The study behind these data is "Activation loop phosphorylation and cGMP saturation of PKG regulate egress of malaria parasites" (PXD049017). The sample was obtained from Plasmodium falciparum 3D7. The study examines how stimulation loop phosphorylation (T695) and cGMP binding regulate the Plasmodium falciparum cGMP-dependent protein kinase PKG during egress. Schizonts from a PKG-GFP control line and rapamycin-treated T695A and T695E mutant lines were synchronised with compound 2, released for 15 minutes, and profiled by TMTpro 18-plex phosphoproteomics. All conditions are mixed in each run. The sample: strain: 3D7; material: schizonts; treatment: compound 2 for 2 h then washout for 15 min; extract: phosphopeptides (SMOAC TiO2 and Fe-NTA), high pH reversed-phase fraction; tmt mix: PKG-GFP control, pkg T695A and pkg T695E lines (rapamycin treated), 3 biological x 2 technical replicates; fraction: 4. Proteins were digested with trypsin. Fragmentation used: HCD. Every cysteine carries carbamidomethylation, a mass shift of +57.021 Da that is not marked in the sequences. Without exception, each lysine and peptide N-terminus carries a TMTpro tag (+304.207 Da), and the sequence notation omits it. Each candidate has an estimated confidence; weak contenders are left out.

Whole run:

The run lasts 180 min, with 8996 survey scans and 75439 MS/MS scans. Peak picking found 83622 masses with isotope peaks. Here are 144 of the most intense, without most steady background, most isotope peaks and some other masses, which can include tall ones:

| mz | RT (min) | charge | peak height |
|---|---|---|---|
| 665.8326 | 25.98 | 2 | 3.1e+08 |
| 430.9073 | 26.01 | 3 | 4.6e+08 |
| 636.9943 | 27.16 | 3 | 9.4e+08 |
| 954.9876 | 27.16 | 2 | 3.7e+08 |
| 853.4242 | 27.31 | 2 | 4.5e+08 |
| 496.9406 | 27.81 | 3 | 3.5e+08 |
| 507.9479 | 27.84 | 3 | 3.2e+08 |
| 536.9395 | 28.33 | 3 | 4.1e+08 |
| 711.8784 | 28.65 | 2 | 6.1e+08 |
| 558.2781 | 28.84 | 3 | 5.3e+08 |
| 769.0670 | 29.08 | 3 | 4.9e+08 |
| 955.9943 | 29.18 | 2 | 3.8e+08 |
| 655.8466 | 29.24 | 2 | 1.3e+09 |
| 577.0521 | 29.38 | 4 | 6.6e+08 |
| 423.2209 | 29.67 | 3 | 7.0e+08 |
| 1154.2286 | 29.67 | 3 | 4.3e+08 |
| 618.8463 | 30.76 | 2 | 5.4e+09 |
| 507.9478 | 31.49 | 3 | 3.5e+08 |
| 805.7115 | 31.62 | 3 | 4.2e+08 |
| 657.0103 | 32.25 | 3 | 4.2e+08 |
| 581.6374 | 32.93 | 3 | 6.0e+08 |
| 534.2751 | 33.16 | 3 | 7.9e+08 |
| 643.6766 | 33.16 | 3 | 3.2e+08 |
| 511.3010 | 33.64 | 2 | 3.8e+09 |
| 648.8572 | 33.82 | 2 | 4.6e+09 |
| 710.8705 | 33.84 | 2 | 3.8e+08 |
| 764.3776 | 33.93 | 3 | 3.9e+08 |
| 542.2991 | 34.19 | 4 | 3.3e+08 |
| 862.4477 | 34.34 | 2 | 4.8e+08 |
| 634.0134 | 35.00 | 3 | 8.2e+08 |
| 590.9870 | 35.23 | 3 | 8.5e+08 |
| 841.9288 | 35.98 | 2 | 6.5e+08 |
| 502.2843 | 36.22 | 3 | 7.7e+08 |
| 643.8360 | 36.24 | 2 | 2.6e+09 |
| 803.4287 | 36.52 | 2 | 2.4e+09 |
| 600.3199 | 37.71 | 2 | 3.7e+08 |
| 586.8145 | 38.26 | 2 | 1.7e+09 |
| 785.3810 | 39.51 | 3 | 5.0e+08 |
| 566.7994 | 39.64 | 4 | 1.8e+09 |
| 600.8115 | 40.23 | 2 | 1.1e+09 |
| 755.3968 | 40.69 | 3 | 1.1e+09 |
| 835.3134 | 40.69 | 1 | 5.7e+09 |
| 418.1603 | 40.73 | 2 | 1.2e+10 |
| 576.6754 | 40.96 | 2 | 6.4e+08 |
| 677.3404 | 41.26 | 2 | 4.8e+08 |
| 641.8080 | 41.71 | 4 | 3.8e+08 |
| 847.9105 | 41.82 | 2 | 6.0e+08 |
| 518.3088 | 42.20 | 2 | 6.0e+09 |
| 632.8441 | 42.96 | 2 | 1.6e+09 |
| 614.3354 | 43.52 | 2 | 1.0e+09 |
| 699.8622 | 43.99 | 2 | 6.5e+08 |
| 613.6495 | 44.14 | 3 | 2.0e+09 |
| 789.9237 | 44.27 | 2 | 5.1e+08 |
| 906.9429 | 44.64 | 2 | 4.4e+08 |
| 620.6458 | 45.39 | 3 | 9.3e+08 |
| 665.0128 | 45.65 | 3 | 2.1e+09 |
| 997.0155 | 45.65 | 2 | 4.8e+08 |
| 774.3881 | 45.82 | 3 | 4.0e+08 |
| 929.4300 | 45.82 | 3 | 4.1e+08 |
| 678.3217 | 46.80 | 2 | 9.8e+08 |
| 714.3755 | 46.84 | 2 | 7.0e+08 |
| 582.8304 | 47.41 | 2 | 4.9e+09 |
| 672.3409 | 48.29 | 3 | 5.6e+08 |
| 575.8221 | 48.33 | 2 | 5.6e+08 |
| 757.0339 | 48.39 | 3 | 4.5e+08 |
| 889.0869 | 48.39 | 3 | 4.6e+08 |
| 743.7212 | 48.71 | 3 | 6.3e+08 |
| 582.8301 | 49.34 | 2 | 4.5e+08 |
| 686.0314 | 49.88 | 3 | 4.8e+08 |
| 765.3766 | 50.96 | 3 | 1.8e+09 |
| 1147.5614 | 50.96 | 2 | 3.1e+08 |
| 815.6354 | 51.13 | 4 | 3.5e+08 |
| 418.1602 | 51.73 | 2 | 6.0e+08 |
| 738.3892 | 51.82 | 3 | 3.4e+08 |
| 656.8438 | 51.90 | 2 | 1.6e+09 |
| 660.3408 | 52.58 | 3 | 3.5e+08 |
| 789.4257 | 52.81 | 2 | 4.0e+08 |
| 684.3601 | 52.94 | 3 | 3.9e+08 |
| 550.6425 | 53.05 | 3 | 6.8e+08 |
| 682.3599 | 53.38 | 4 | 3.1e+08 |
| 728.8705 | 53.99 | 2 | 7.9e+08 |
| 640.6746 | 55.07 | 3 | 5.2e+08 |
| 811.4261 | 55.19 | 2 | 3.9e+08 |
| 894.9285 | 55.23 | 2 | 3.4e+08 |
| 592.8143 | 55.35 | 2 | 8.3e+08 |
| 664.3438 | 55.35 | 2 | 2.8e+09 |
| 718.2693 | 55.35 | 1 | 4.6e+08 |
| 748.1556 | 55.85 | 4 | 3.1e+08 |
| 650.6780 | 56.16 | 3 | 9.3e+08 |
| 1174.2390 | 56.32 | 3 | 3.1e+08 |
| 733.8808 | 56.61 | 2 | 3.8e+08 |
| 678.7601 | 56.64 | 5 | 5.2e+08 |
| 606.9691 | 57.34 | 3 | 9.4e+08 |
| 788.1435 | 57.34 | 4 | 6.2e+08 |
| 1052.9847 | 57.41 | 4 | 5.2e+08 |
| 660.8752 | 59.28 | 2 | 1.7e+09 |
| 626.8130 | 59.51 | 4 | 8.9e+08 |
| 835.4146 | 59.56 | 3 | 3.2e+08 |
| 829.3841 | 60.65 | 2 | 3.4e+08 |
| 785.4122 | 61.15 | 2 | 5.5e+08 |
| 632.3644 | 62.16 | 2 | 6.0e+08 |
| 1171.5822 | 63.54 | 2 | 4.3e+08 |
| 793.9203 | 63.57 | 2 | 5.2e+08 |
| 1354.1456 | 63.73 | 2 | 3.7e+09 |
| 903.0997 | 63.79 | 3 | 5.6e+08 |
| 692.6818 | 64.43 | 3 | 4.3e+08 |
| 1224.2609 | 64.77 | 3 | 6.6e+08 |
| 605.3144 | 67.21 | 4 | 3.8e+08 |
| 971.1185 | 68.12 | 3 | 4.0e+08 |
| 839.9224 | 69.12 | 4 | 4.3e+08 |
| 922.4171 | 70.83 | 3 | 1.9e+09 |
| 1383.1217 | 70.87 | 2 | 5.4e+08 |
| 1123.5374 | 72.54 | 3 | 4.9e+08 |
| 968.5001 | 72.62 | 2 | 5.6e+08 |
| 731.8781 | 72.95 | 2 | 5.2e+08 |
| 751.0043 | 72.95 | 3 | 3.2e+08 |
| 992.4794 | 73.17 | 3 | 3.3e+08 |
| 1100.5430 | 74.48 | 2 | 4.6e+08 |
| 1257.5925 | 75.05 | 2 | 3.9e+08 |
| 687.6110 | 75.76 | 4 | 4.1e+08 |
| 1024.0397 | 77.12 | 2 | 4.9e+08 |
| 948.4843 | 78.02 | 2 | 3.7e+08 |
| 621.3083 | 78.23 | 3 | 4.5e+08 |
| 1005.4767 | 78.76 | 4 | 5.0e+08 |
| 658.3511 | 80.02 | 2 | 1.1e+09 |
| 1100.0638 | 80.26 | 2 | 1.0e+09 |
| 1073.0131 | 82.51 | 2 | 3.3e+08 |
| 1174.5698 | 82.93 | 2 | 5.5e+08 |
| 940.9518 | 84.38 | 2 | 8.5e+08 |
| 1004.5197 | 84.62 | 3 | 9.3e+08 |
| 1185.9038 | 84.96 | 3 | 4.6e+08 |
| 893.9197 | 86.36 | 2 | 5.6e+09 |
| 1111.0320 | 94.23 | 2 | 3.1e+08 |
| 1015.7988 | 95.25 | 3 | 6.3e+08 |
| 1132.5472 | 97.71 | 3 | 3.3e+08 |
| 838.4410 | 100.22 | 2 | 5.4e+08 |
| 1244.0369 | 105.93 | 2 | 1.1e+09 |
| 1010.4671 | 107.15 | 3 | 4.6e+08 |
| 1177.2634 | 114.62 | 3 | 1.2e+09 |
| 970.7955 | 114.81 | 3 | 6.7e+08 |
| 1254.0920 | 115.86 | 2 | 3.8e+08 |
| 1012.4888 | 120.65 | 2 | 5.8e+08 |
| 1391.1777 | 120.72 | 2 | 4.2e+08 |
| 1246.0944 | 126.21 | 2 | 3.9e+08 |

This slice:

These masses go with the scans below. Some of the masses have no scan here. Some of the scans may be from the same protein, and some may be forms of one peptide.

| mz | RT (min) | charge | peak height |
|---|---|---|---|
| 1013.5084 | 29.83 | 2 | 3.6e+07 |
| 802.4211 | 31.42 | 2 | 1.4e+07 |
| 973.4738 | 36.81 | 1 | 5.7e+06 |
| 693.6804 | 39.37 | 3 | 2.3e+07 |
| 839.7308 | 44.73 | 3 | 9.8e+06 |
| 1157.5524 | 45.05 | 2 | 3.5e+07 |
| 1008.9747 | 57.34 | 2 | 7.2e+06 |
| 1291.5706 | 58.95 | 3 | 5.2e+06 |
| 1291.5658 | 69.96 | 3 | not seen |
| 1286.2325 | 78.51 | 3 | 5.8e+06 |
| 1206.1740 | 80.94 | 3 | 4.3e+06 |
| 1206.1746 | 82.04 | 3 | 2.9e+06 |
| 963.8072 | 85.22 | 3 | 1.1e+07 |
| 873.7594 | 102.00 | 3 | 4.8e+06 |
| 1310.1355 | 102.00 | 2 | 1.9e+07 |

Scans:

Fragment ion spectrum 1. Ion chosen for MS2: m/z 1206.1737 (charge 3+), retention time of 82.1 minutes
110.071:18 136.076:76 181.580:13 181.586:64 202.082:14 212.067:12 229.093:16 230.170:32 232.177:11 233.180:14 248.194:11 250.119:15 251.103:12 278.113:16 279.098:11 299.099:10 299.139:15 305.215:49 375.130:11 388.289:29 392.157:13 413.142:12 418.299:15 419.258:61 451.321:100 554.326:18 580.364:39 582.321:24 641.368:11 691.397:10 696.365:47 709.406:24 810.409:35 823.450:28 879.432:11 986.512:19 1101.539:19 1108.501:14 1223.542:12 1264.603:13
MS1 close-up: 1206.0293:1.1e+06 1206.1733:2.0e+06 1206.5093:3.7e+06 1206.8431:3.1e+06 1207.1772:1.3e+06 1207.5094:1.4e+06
Annotation:
m/z 136.076: imm. Y
m/z 202.082: NS internal
m/z 229.093: NN internal
m/z 250.119: YN-CO internal
m/z 251.103: YD-CO internal
m/z 278.113: YN internal
m/z 279.098: YD internal
m/z 305.215: tag ion
m/z 392.157: YNN internal
m/z 419.258: b1
m/z 451.321: y1
m/z 554.326: a2
m/z 580.364: y2
m/z 582.321: b2
m/z 691.397: y3-H2O
m/z 696.365: b3
m/z 709.406: y3
m/z 810.409: b4
m/z 823.450: y4
m/z 879.432: b5-H3PO4
m/z 986.512: y5
m/z 1101.539: y6
m/z 1108.501: b7-H3PO4
m/z 1264.603: y7
Putative IDs:
1. NYNNS(ph)NDNYNSNNNYYYDYNEEK | 95%
Source protein: Copper-transporting ATPase (PF3D7_0904900, Q8I3A0)

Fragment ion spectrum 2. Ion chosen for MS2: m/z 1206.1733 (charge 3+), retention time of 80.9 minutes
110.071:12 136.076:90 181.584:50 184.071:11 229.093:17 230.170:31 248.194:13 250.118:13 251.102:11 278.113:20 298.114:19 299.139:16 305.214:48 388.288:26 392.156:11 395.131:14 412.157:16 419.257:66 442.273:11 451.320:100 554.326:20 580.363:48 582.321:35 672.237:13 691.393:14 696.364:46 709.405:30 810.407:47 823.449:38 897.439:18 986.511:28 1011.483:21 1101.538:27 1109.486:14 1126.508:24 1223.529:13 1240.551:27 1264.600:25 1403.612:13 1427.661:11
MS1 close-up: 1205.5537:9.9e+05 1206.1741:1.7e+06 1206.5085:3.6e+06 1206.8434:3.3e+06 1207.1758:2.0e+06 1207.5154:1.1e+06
Same precursor as scan 1. A modification may sit on another residue here, which would move the fragments between the two sites. Shared peaks include that scan's b4, y1, y2, y3, y4, y5, y6 and y7.
Annotation:
m/z 136.076: imm. Y
m/z 229.093: NN internal
m/z 250.118: YN-CO internal
m/z 278.113: YN internal
m/z 305.214: tag ion
m/z 392.156: YNN internal
m/z 419.257: b1
m/z 451.320: y1
m/z 554.326: a2
m/z 580.363: y2
m/z 582.321: b2
m/z 691.393: y3-H2O
m/z 696.364: b3
m/z 709.405: y3
m/z 810.407: b4
m/z 823.449: y4
m/z 897.439: b5
m/z 986.511: y5
m/z 1011.483: b6
m/z 1101.538: y6
m/z 1109.486: b7-NH3
m/z 1126.508: b7
m/z 1223.529: b8-NH3
m/z 1240.551: b8
m/z 1264.600: y7
m/z 1403.612: b9
m/z 1427.661: y8
Putative IDs:
1. NYNNSNDNYNS(ph)NNNYYYDYNEEK | 85%
2. NYNNSNDNYNSNNNY(ph)YYDYNEEK | 10%
Source protein: Copper-transporting ATPase (PF3D7_0904900, Q8I3A0)

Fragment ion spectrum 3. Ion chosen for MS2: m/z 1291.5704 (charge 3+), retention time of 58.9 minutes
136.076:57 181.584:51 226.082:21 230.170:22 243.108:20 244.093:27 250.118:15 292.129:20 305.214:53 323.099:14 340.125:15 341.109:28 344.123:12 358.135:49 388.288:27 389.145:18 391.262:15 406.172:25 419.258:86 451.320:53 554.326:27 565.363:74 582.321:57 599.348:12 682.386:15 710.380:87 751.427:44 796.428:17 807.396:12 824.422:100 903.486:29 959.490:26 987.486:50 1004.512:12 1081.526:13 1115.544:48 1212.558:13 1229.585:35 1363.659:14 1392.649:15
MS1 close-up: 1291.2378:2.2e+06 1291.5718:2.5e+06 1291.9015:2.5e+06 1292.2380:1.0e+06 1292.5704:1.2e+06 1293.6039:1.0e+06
Annotation:
m/z 136.076: imm. Y
m/z 243.108: QN internal
m/z 244.093: DQ internal
m/z 292.129: YQ internal
m/z 305.214: tag ion
m/z 358.135: QND internal
m/z 391.262: a1
m/z 406.172: YQN internal
m/z 419.258: b1
m/z 451.320: y1
m/z 554.326: a2
m/z 565.363: y2
m/z 582.321: b2
m/z 682.386: a3
m/z 710.380: b3
m/z 751.427: y4
m/z 796.428: a4
m/z 807.396: b4-NH3
m/z 824.422: b4
m/z 959.490: a5
m/z 987.486: b5
m/z 1081.526: y7-CH4SO
m/z 1115.544: b6
m/z 1212.558: b7-NH3
m/z 1229.585: b7
m/z 1392.649: b8
Putative IDs:
1. NYQNYQNYQNDQNDQIVS(ph)NSCM(ox)GENK | 45%
2. NYQNYQNYQNDQNDQIVSNS(ph)CM(ox)GENK | 40%
Source protein: Copper-transporting ATPase (PF3D7_0904900, Q8I3A0)

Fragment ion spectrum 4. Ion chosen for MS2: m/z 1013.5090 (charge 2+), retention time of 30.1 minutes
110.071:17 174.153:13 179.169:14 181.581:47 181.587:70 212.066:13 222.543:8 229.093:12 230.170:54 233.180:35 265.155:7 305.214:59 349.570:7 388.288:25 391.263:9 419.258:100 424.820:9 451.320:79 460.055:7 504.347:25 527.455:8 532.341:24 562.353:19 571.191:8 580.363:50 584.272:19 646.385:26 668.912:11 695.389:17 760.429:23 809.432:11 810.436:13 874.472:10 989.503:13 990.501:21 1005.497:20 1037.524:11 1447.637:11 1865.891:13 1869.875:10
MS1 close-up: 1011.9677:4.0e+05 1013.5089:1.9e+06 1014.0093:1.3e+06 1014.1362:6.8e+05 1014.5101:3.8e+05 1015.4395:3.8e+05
Annotation:
m/z 229.093: NN internal
m/z 305.214: tag ion
m/z 391.263: a1
m/z 419.258: b1
m/z 451.320: y1
m/z 504.347: a2
m/z 532.341: b2
m/z 562.353: y2-H2O
m/z 580.363: y2
m/z 646.385: b3
m/z 695.389: y3
m/z 760.429: b4
m/z 809.432: y4
m/z 874.472: b5
m/z 989.503: b6
m/z 1037.524: y6
Putative IDs:
1. NINNNDNNNDEK | 99%
Source protein: Copper-transporting ATPase (PF3D7_0904900, Q8I3A0)

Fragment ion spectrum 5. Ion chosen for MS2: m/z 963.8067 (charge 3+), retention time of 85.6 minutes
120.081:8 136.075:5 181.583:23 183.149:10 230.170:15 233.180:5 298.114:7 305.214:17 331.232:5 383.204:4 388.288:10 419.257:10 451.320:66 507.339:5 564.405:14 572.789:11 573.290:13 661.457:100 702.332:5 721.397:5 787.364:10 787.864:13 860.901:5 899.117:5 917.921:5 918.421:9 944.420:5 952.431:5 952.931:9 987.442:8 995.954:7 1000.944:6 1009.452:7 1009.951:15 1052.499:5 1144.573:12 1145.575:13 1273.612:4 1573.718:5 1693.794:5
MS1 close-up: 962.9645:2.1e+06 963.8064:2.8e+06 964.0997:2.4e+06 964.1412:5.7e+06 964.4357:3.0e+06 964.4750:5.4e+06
Annotation:
m/z 120.081: imm. F
m/z 136.075: imm. Y
m/z 305.214: tag ion
m/z 331.232: y3(2+)
m/z 419.257: b1
m/z 451.320: y1
m/z 564.405: y2
m/z 572.789: b6(2+)
m/z 573.290: b6(2+) M+1
m/z 661.457: y3
m/z 721.397: b3-NH3
m/z 787.364: b10(2+)
m/z 787.864: b10(2+) M+1
m/z 860.901: b11(2+)
m/z 917.921: b12(2+)
m/z 918.421: b12(2+) M+1
m/z 952.431: b13-H3PO4(2+)
m/z 952.931: b13-H3PO4(2+) M+1
m/z 1009.452: b14-H3PO4(2+)
m/z 1009.951: b14-H3PO4(2+) M+1
m/z 1144.573: b6
m/z 1145.575: b6 M+1
m/z 1273.612: b7
m/z 1573.718: b10
Putative IDs:
1. NRYYQDEEGNFNS(ph)NIPIK | 99%
Source protein: Copper-transporting ATPase (PF3D7_0904900, Q8I3A0)

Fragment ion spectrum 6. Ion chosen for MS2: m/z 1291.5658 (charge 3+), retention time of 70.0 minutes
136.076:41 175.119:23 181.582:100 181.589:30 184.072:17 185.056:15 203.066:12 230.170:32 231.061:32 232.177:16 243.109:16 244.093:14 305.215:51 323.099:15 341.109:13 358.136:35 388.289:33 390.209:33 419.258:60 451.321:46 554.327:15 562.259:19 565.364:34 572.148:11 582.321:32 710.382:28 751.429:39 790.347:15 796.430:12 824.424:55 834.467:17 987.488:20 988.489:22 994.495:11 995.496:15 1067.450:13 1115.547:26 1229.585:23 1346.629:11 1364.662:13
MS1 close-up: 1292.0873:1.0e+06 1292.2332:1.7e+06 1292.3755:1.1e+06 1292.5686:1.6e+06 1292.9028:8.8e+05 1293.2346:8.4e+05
Annotation:
m/z 136.076: imm. Y
m/z 305.215: tag ion
m/z 358.136: QND internal
m/z 419.258: b1
m/z 451.321: y1
m/z 554.327: a2
m/z 565.364: y2
m/z 582.321: b2
m/z 710.382: b3
m/z 751.429: y4
m/z 796.430: a4
m/z 824.424: b4
m/z 834.467: y5-CH4SO
m/z 987.488: b5
m/z 988.489: b5 M+1
m/z 994.495: y6-CH4SO
m/z 1115.547: b6
m/z 1229.585: b7
Putative IDs:
1. NYQNYQNYQNDQNDQIVSNS(ph)CM(ox)GENK | 40%
2. NYQNYQNYQNDQNDQIVS(ph)NSCM(ox)GENK | 40%
Source protein: Copper-transporting ATPase (PF3D7_0904900, Q8I3A0)

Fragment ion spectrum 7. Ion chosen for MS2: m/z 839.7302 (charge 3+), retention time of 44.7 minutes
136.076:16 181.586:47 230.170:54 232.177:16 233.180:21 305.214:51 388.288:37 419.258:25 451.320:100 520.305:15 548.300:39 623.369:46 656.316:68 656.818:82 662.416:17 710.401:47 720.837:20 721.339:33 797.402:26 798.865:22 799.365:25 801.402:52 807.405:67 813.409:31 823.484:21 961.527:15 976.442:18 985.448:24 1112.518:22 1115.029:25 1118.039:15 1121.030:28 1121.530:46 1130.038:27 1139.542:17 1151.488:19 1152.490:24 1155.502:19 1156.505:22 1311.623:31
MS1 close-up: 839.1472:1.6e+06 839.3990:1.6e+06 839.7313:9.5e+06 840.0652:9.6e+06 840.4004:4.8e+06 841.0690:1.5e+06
Annotation:
m/z 136.076: imm. Y
m/z 305.214: tag ion
m/z 419.258: b1
m/z 451.320: y1
m/z 520.305: a2
m/z 548.300: b2
m/z 623.369: y3
m/z 656.316: b8(2+)
m/z 656.818: b8(2+) M+1
m/z 710.401: y4
m/z 720.837: b9(2+)
m/z 721.339: b9(2+) M+1
m/z 798.865: b11-H3PO4(2+)
m/z 799.365: b11-H3PO4(2+) M+1
m/z 823.484: y5
m/z 976.442: y14-H2O(2+)
m/z 985.448: y14(2+)
m/z 1311.623: b8
Putative IDs:
1. NETRNNYDESS(ph)LSGDK | 65%
2. NETRNNYDES(ph)SLSGDK | 35%
Source protein: Copper-transporting ATPase (PF3D7_0904900, Q8I3A0)

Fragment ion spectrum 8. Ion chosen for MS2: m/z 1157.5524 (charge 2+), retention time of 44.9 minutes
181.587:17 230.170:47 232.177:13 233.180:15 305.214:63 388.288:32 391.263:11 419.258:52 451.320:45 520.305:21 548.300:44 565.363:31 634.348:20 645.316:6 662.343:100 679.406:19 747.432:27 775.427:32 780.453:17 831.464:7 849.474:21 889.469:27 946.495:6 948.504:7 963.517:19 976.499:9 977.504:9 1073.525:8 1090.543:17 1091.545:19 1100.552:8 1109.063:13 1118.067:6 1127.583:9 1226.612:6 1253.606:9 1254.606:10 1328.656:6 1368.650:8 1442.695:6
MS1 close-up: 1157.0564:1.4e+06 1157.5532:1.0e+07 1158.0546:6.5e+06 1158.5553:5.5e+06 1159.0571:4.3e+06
Annotation:
m/z 305.214: tag ion
m/z 391.263: a1
m/z 419.258: b1
m/z 451.320: y1
m/z 520.305: a2
m/z 548.300: b2
m/z 565.363: y2
m/z 634.348: a3
m/z 645.316: b3-NH3
m/z 662.343: b3
m/z 679.406: y3
m/z 747.432: a4
m/z 775.427: b4
m/z 780.453: y4
m/z 849.474: y5-H3PO4
m/z 889.469: b5
m/z 948.504: a6
m/z 963.517: y6-H3PO4
m/z 976.499: b6
m/z 977.504: b6 M+1
m/z 1073.525: b7-NH3
m/z 1090.543: b7
m/z 1091.545: b7 M+1
m/z 1253.606: b8
m/z 1254.606: b8 M+1
Putative IDs:
1. NENINSNYNS(ph)TNNK | 95%
Source protein: Copper-transporting ATPase (PF3D7_0904900, Q8I3A0)

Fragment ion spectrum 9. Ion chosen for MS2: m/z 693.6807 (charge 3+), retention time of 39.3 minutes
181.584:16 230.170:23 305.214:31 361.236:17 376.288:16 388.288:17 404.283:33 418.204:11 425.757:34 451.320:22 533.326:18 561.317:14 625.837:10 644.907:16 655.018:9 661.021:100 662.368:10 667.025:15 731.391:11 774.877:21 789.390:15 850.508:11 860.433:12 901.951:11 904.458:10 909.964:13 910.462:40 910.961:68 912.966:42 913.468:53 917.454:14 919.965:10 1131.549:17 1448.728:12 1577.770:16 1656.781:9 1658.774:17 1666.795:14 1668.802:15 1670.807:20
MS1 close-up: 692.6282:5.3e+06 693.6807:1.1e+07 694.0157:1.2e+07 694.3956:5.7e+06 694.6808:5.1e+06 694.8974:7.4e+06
Annotation:
m/z 305.214: tag ion
m/z 361.236: y3(2+)
m/z 376.288: a1
m/z 404.283: b1
m/z 425.757: y4(2+)
m/z 451.320: y1
m/z 533.326: b2
m/z 561.317: y7(2+)
m/z 625.837: y8(2+)
m/z 661.021: p-H3PO4(3+)
m/z 662.368: b3
m/z 731.391: b4-H3PO4
m/z 789.390: y11-H3PO4(2+)
m/z 850.508: y4
m/z 860.433: b5-H3PO4
m/z 917.454: b6-H3PO4
m/z 1131.549: b8-H3PO4
m/z 1448.728: y10-H3PO4
m/z 1577.770: y11-H3PO4
Putative IDs:
1. VEES(ph)EGVDENRK | 99%
Source protein: Copper-transporting ATPase (PF3D7_0904900, Q8I3A0)

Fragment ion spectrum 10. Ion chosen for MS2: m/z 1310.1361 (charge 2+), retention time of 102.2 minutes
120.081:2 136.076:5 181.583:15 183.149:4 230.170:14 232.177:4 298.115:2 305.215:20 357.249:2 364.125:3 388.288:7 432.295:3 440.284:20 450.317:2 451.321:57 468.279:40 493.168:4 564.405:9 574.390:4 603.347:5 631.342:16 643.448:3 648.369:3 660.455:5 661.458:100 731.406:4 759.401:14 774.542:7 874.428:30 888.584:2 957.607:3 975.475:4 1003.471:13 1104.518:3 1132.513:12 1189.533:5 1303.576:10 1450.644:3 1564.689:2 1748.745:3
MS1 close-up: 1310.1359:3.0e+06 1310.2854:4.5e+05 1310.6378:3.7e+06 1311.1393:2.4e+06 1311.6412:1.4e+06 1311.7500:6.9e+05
Relative to scan 5, this peptide measures about 270.14 Da lighter. The peaks in common include that scan's y1, y2 and y3. Moved by the same mass: scan 5's b6 to 874.428 (b4 here), b7 to 1003.471 (b5 here), b10 to 1303.576 (b8 here).
Annotation:
m/z 120.081: imm. F
m/z 136.076: imm. Y
m/z 305.215: tag ion
m/z 440.284: a1
m/z 451.321: y1
m/z 468.279: b1
m/z 564.405: y2
m/z 603.347: a2
m/z 631.342: b2
m/z 643.448: y3-H2O
m/z 661.458: y3
m/z 731.406: a3
m/z 759.401: b3
m/z 774.542: y4
m/z 874.428: b4
m/z 888.584: y5
m/z 957.607: y6-H3PO4
m/z 975.475: a5
m/z 1003.471: b5
m/z 1104.518: a6
m/z 1132.513: b6
m/z 1189.533: b7
m/z 1303.576: b8
m/z 1450.644: b9
m/z 1564.689: b10
Putative IDs:
1. YYQDEEGNFNS(ph)NIPIK | 99%
Source protein: Copper-transporting ATPase (PF3D7_0904900, Q8I3A0)

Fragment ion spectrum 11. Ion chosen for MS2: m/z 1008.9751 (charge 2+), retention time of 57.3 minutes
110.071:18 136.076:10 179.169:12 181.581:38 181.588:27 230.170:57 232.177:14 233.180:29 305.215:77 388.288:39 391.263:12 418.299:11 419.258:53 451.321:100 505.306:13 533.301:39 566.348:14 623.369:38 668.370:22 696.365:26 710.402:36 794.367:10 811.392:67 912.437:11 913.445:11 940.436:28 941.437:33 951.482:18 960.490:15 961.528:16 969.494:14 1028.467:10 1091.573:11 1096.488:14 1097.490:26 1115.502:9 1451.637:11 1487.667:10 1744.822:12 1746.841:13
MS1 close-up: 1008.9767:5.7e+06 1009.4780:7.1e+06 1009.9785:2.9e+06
Annotation:
m/z 136.076: imm. Y
m/z 305.215: tag ion
m/z 391.263: a1
m/z 419.258: b1
m/z 451.321: y1
m/z 505.306: a2
m/z 533.301: b2
m/z 566.348: y2
m/z 623.369: y3
m/z 668.370: a3
m/z 696.365: b3
m/z 710.402: y4
m/z 794.367: b4-NH3
m/z 811.392: b4
m/z 912.437: a5
m/z 913.445: a5 M+1
m/z 940.436: b5
m/z 941.437: b5 M+1
m/z 1096.488: b7-H3PO4
Putative IDs:
1. NNYDES(ph)SLSGDK | 70%
2. NNYDESS(ph)LSGDK | 25%
Source protein: Copper-transporting ATPase (PF3D7_0904900, Q8I3A0)

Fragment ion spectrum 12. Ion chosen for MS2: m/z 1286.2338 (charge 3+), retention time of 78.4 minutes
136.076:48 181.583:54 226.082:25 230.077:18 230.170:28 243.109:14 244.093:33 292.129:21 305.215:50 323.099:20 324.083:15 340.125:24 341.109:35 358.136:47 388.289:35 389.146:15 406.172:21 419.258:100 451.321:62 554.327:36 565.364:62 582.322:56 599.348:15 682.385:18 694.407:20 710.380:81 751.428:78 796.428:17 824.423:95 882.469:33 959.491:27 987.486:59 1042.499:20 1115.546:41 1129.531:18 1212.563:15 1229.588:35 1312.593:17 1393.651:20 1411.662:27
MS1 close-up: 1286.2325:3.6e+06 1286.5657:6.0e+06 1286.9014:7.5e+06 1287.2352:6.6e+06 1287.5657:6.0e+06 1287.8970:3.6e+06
Annotation:
m/z 136.076: imm. Y
m/z 230.077: ND internal
m/z 243.109: QN internal
m/z 244.093: DQ internal
m/z 292.129: YQ internal
m/z 305.215: tag ion
m/z 358.136: QND internal
m/z 406.172: YQN internal
m/z 419.258: b1
m/z 451.321: y1
m/z 554.327: a2
m/z 565.364: y2
m/z 582.322: b2
m/z 682.385: a3
m/z 694.407: y3
m/z 710.380: b3
m/z 751.428: y4
m/z 796.428: a4
m/z 824.423: b4
m/z 882.469: y5
m/z 959.491: a5
m/z 987.486: b5
m/z 1042.499: y6
m/z 1115.546: b6
m/z 1129.531: y7
m/z 1212.563: b7-NH3
m/z 1229.588: b7
m/z 1312.593: y9-H3PO4
m/z 1411.662: y10-H3PO4
Putative IDs:
1. NYQNYQNYQNDQNDQIVS(ph)NSCMGENK | 90%
2. NYQNYQNYQNDQNDQIVSNS(ph)CMGENK | 10%
Source protein: Copper-transporting ATPase (PF3D7_0904900, Q8I3A0)

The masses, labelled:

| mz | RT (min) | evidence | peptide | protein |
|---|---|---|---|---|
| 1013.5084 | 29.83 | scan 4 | NINNNDNNNDEK | Copper-transporting ATPase (Q8I3A0) |
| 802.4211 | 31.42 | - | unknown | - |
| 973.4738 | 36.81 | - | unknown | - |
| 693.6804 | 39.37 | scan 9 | VEES(ph)EGVDENRK | Copper-transporting ATPase (Q8I3A0) |
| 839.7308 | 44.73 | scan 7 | NETRNNYDESS(ph)LSGDK (site uncertain) | Copper-transporting ATPase (Q8I3A0) |
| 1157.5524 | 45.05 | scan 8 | NENINSNYNS(ph)TNNK | Copper-transporting ATPase (Q8I3A0) |
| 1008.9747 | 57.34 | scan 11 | NNYDES(ph)SLSGDK (site uncertain) | Copper-transporting ATPase (Q8I3A0) |
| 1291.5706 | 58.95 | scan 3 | NYQNYQNYQNDQNDQIVS(ph)NSCM(ox)GENK (site uncertain) | Copper-transporting ATPase (Q8I3A0) |
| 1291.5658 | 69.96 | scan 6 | NYQNYQNYQNDQNDQIVSNS(ph)CM(ox)GENK (site uncertain) | Copper-transporting ATPase (Q8I3A0) |
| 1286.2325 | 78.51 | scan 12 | NYQNYQNYQNDQNDQIVS(ph)NSCMGENK (site uncertain) | Copper-transporting ATPase (Q8I3A0) |
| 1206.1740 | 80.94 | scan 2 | NYNNSNDNYNS(ph)NNNYYYDYNEEK (site uncertain) | Copper-transporting ATPase (Q8I3A0) |
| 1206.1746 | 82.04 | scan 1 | NYNNS(ph)NDNYNSNNNYYYDYNEEK | Copper-transporting ATPase (Q8I3A0) |
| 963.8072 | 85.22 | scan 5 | NRYYQDEEGNFNS(ph)NIPIK | Copper-transporting ATPase (Q8I3A0) |
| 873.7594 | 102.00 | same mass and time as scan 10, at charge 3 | YYQDEEGNFNS(ph)NIPIK | Copper-transporting ATPase (Q8I3A0) |
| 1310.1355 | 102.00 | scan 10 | YYQDEEGNFNS(ph)NIPIK | Copper-transporting ATPase (Q8I3A0) |

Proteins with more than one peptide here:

- Scans 1, 2, 3, 4, 5, 6, 7, 8, 9, 10, 11 and 12: 9 peptides of Copper-transporting ATPase (PF3D7_0904900, Q8I3A0). These scans cover residues 255-268, 284-295, 351-373, 774-785, 1632-1649 and 2104-2145 of its 2568 residues.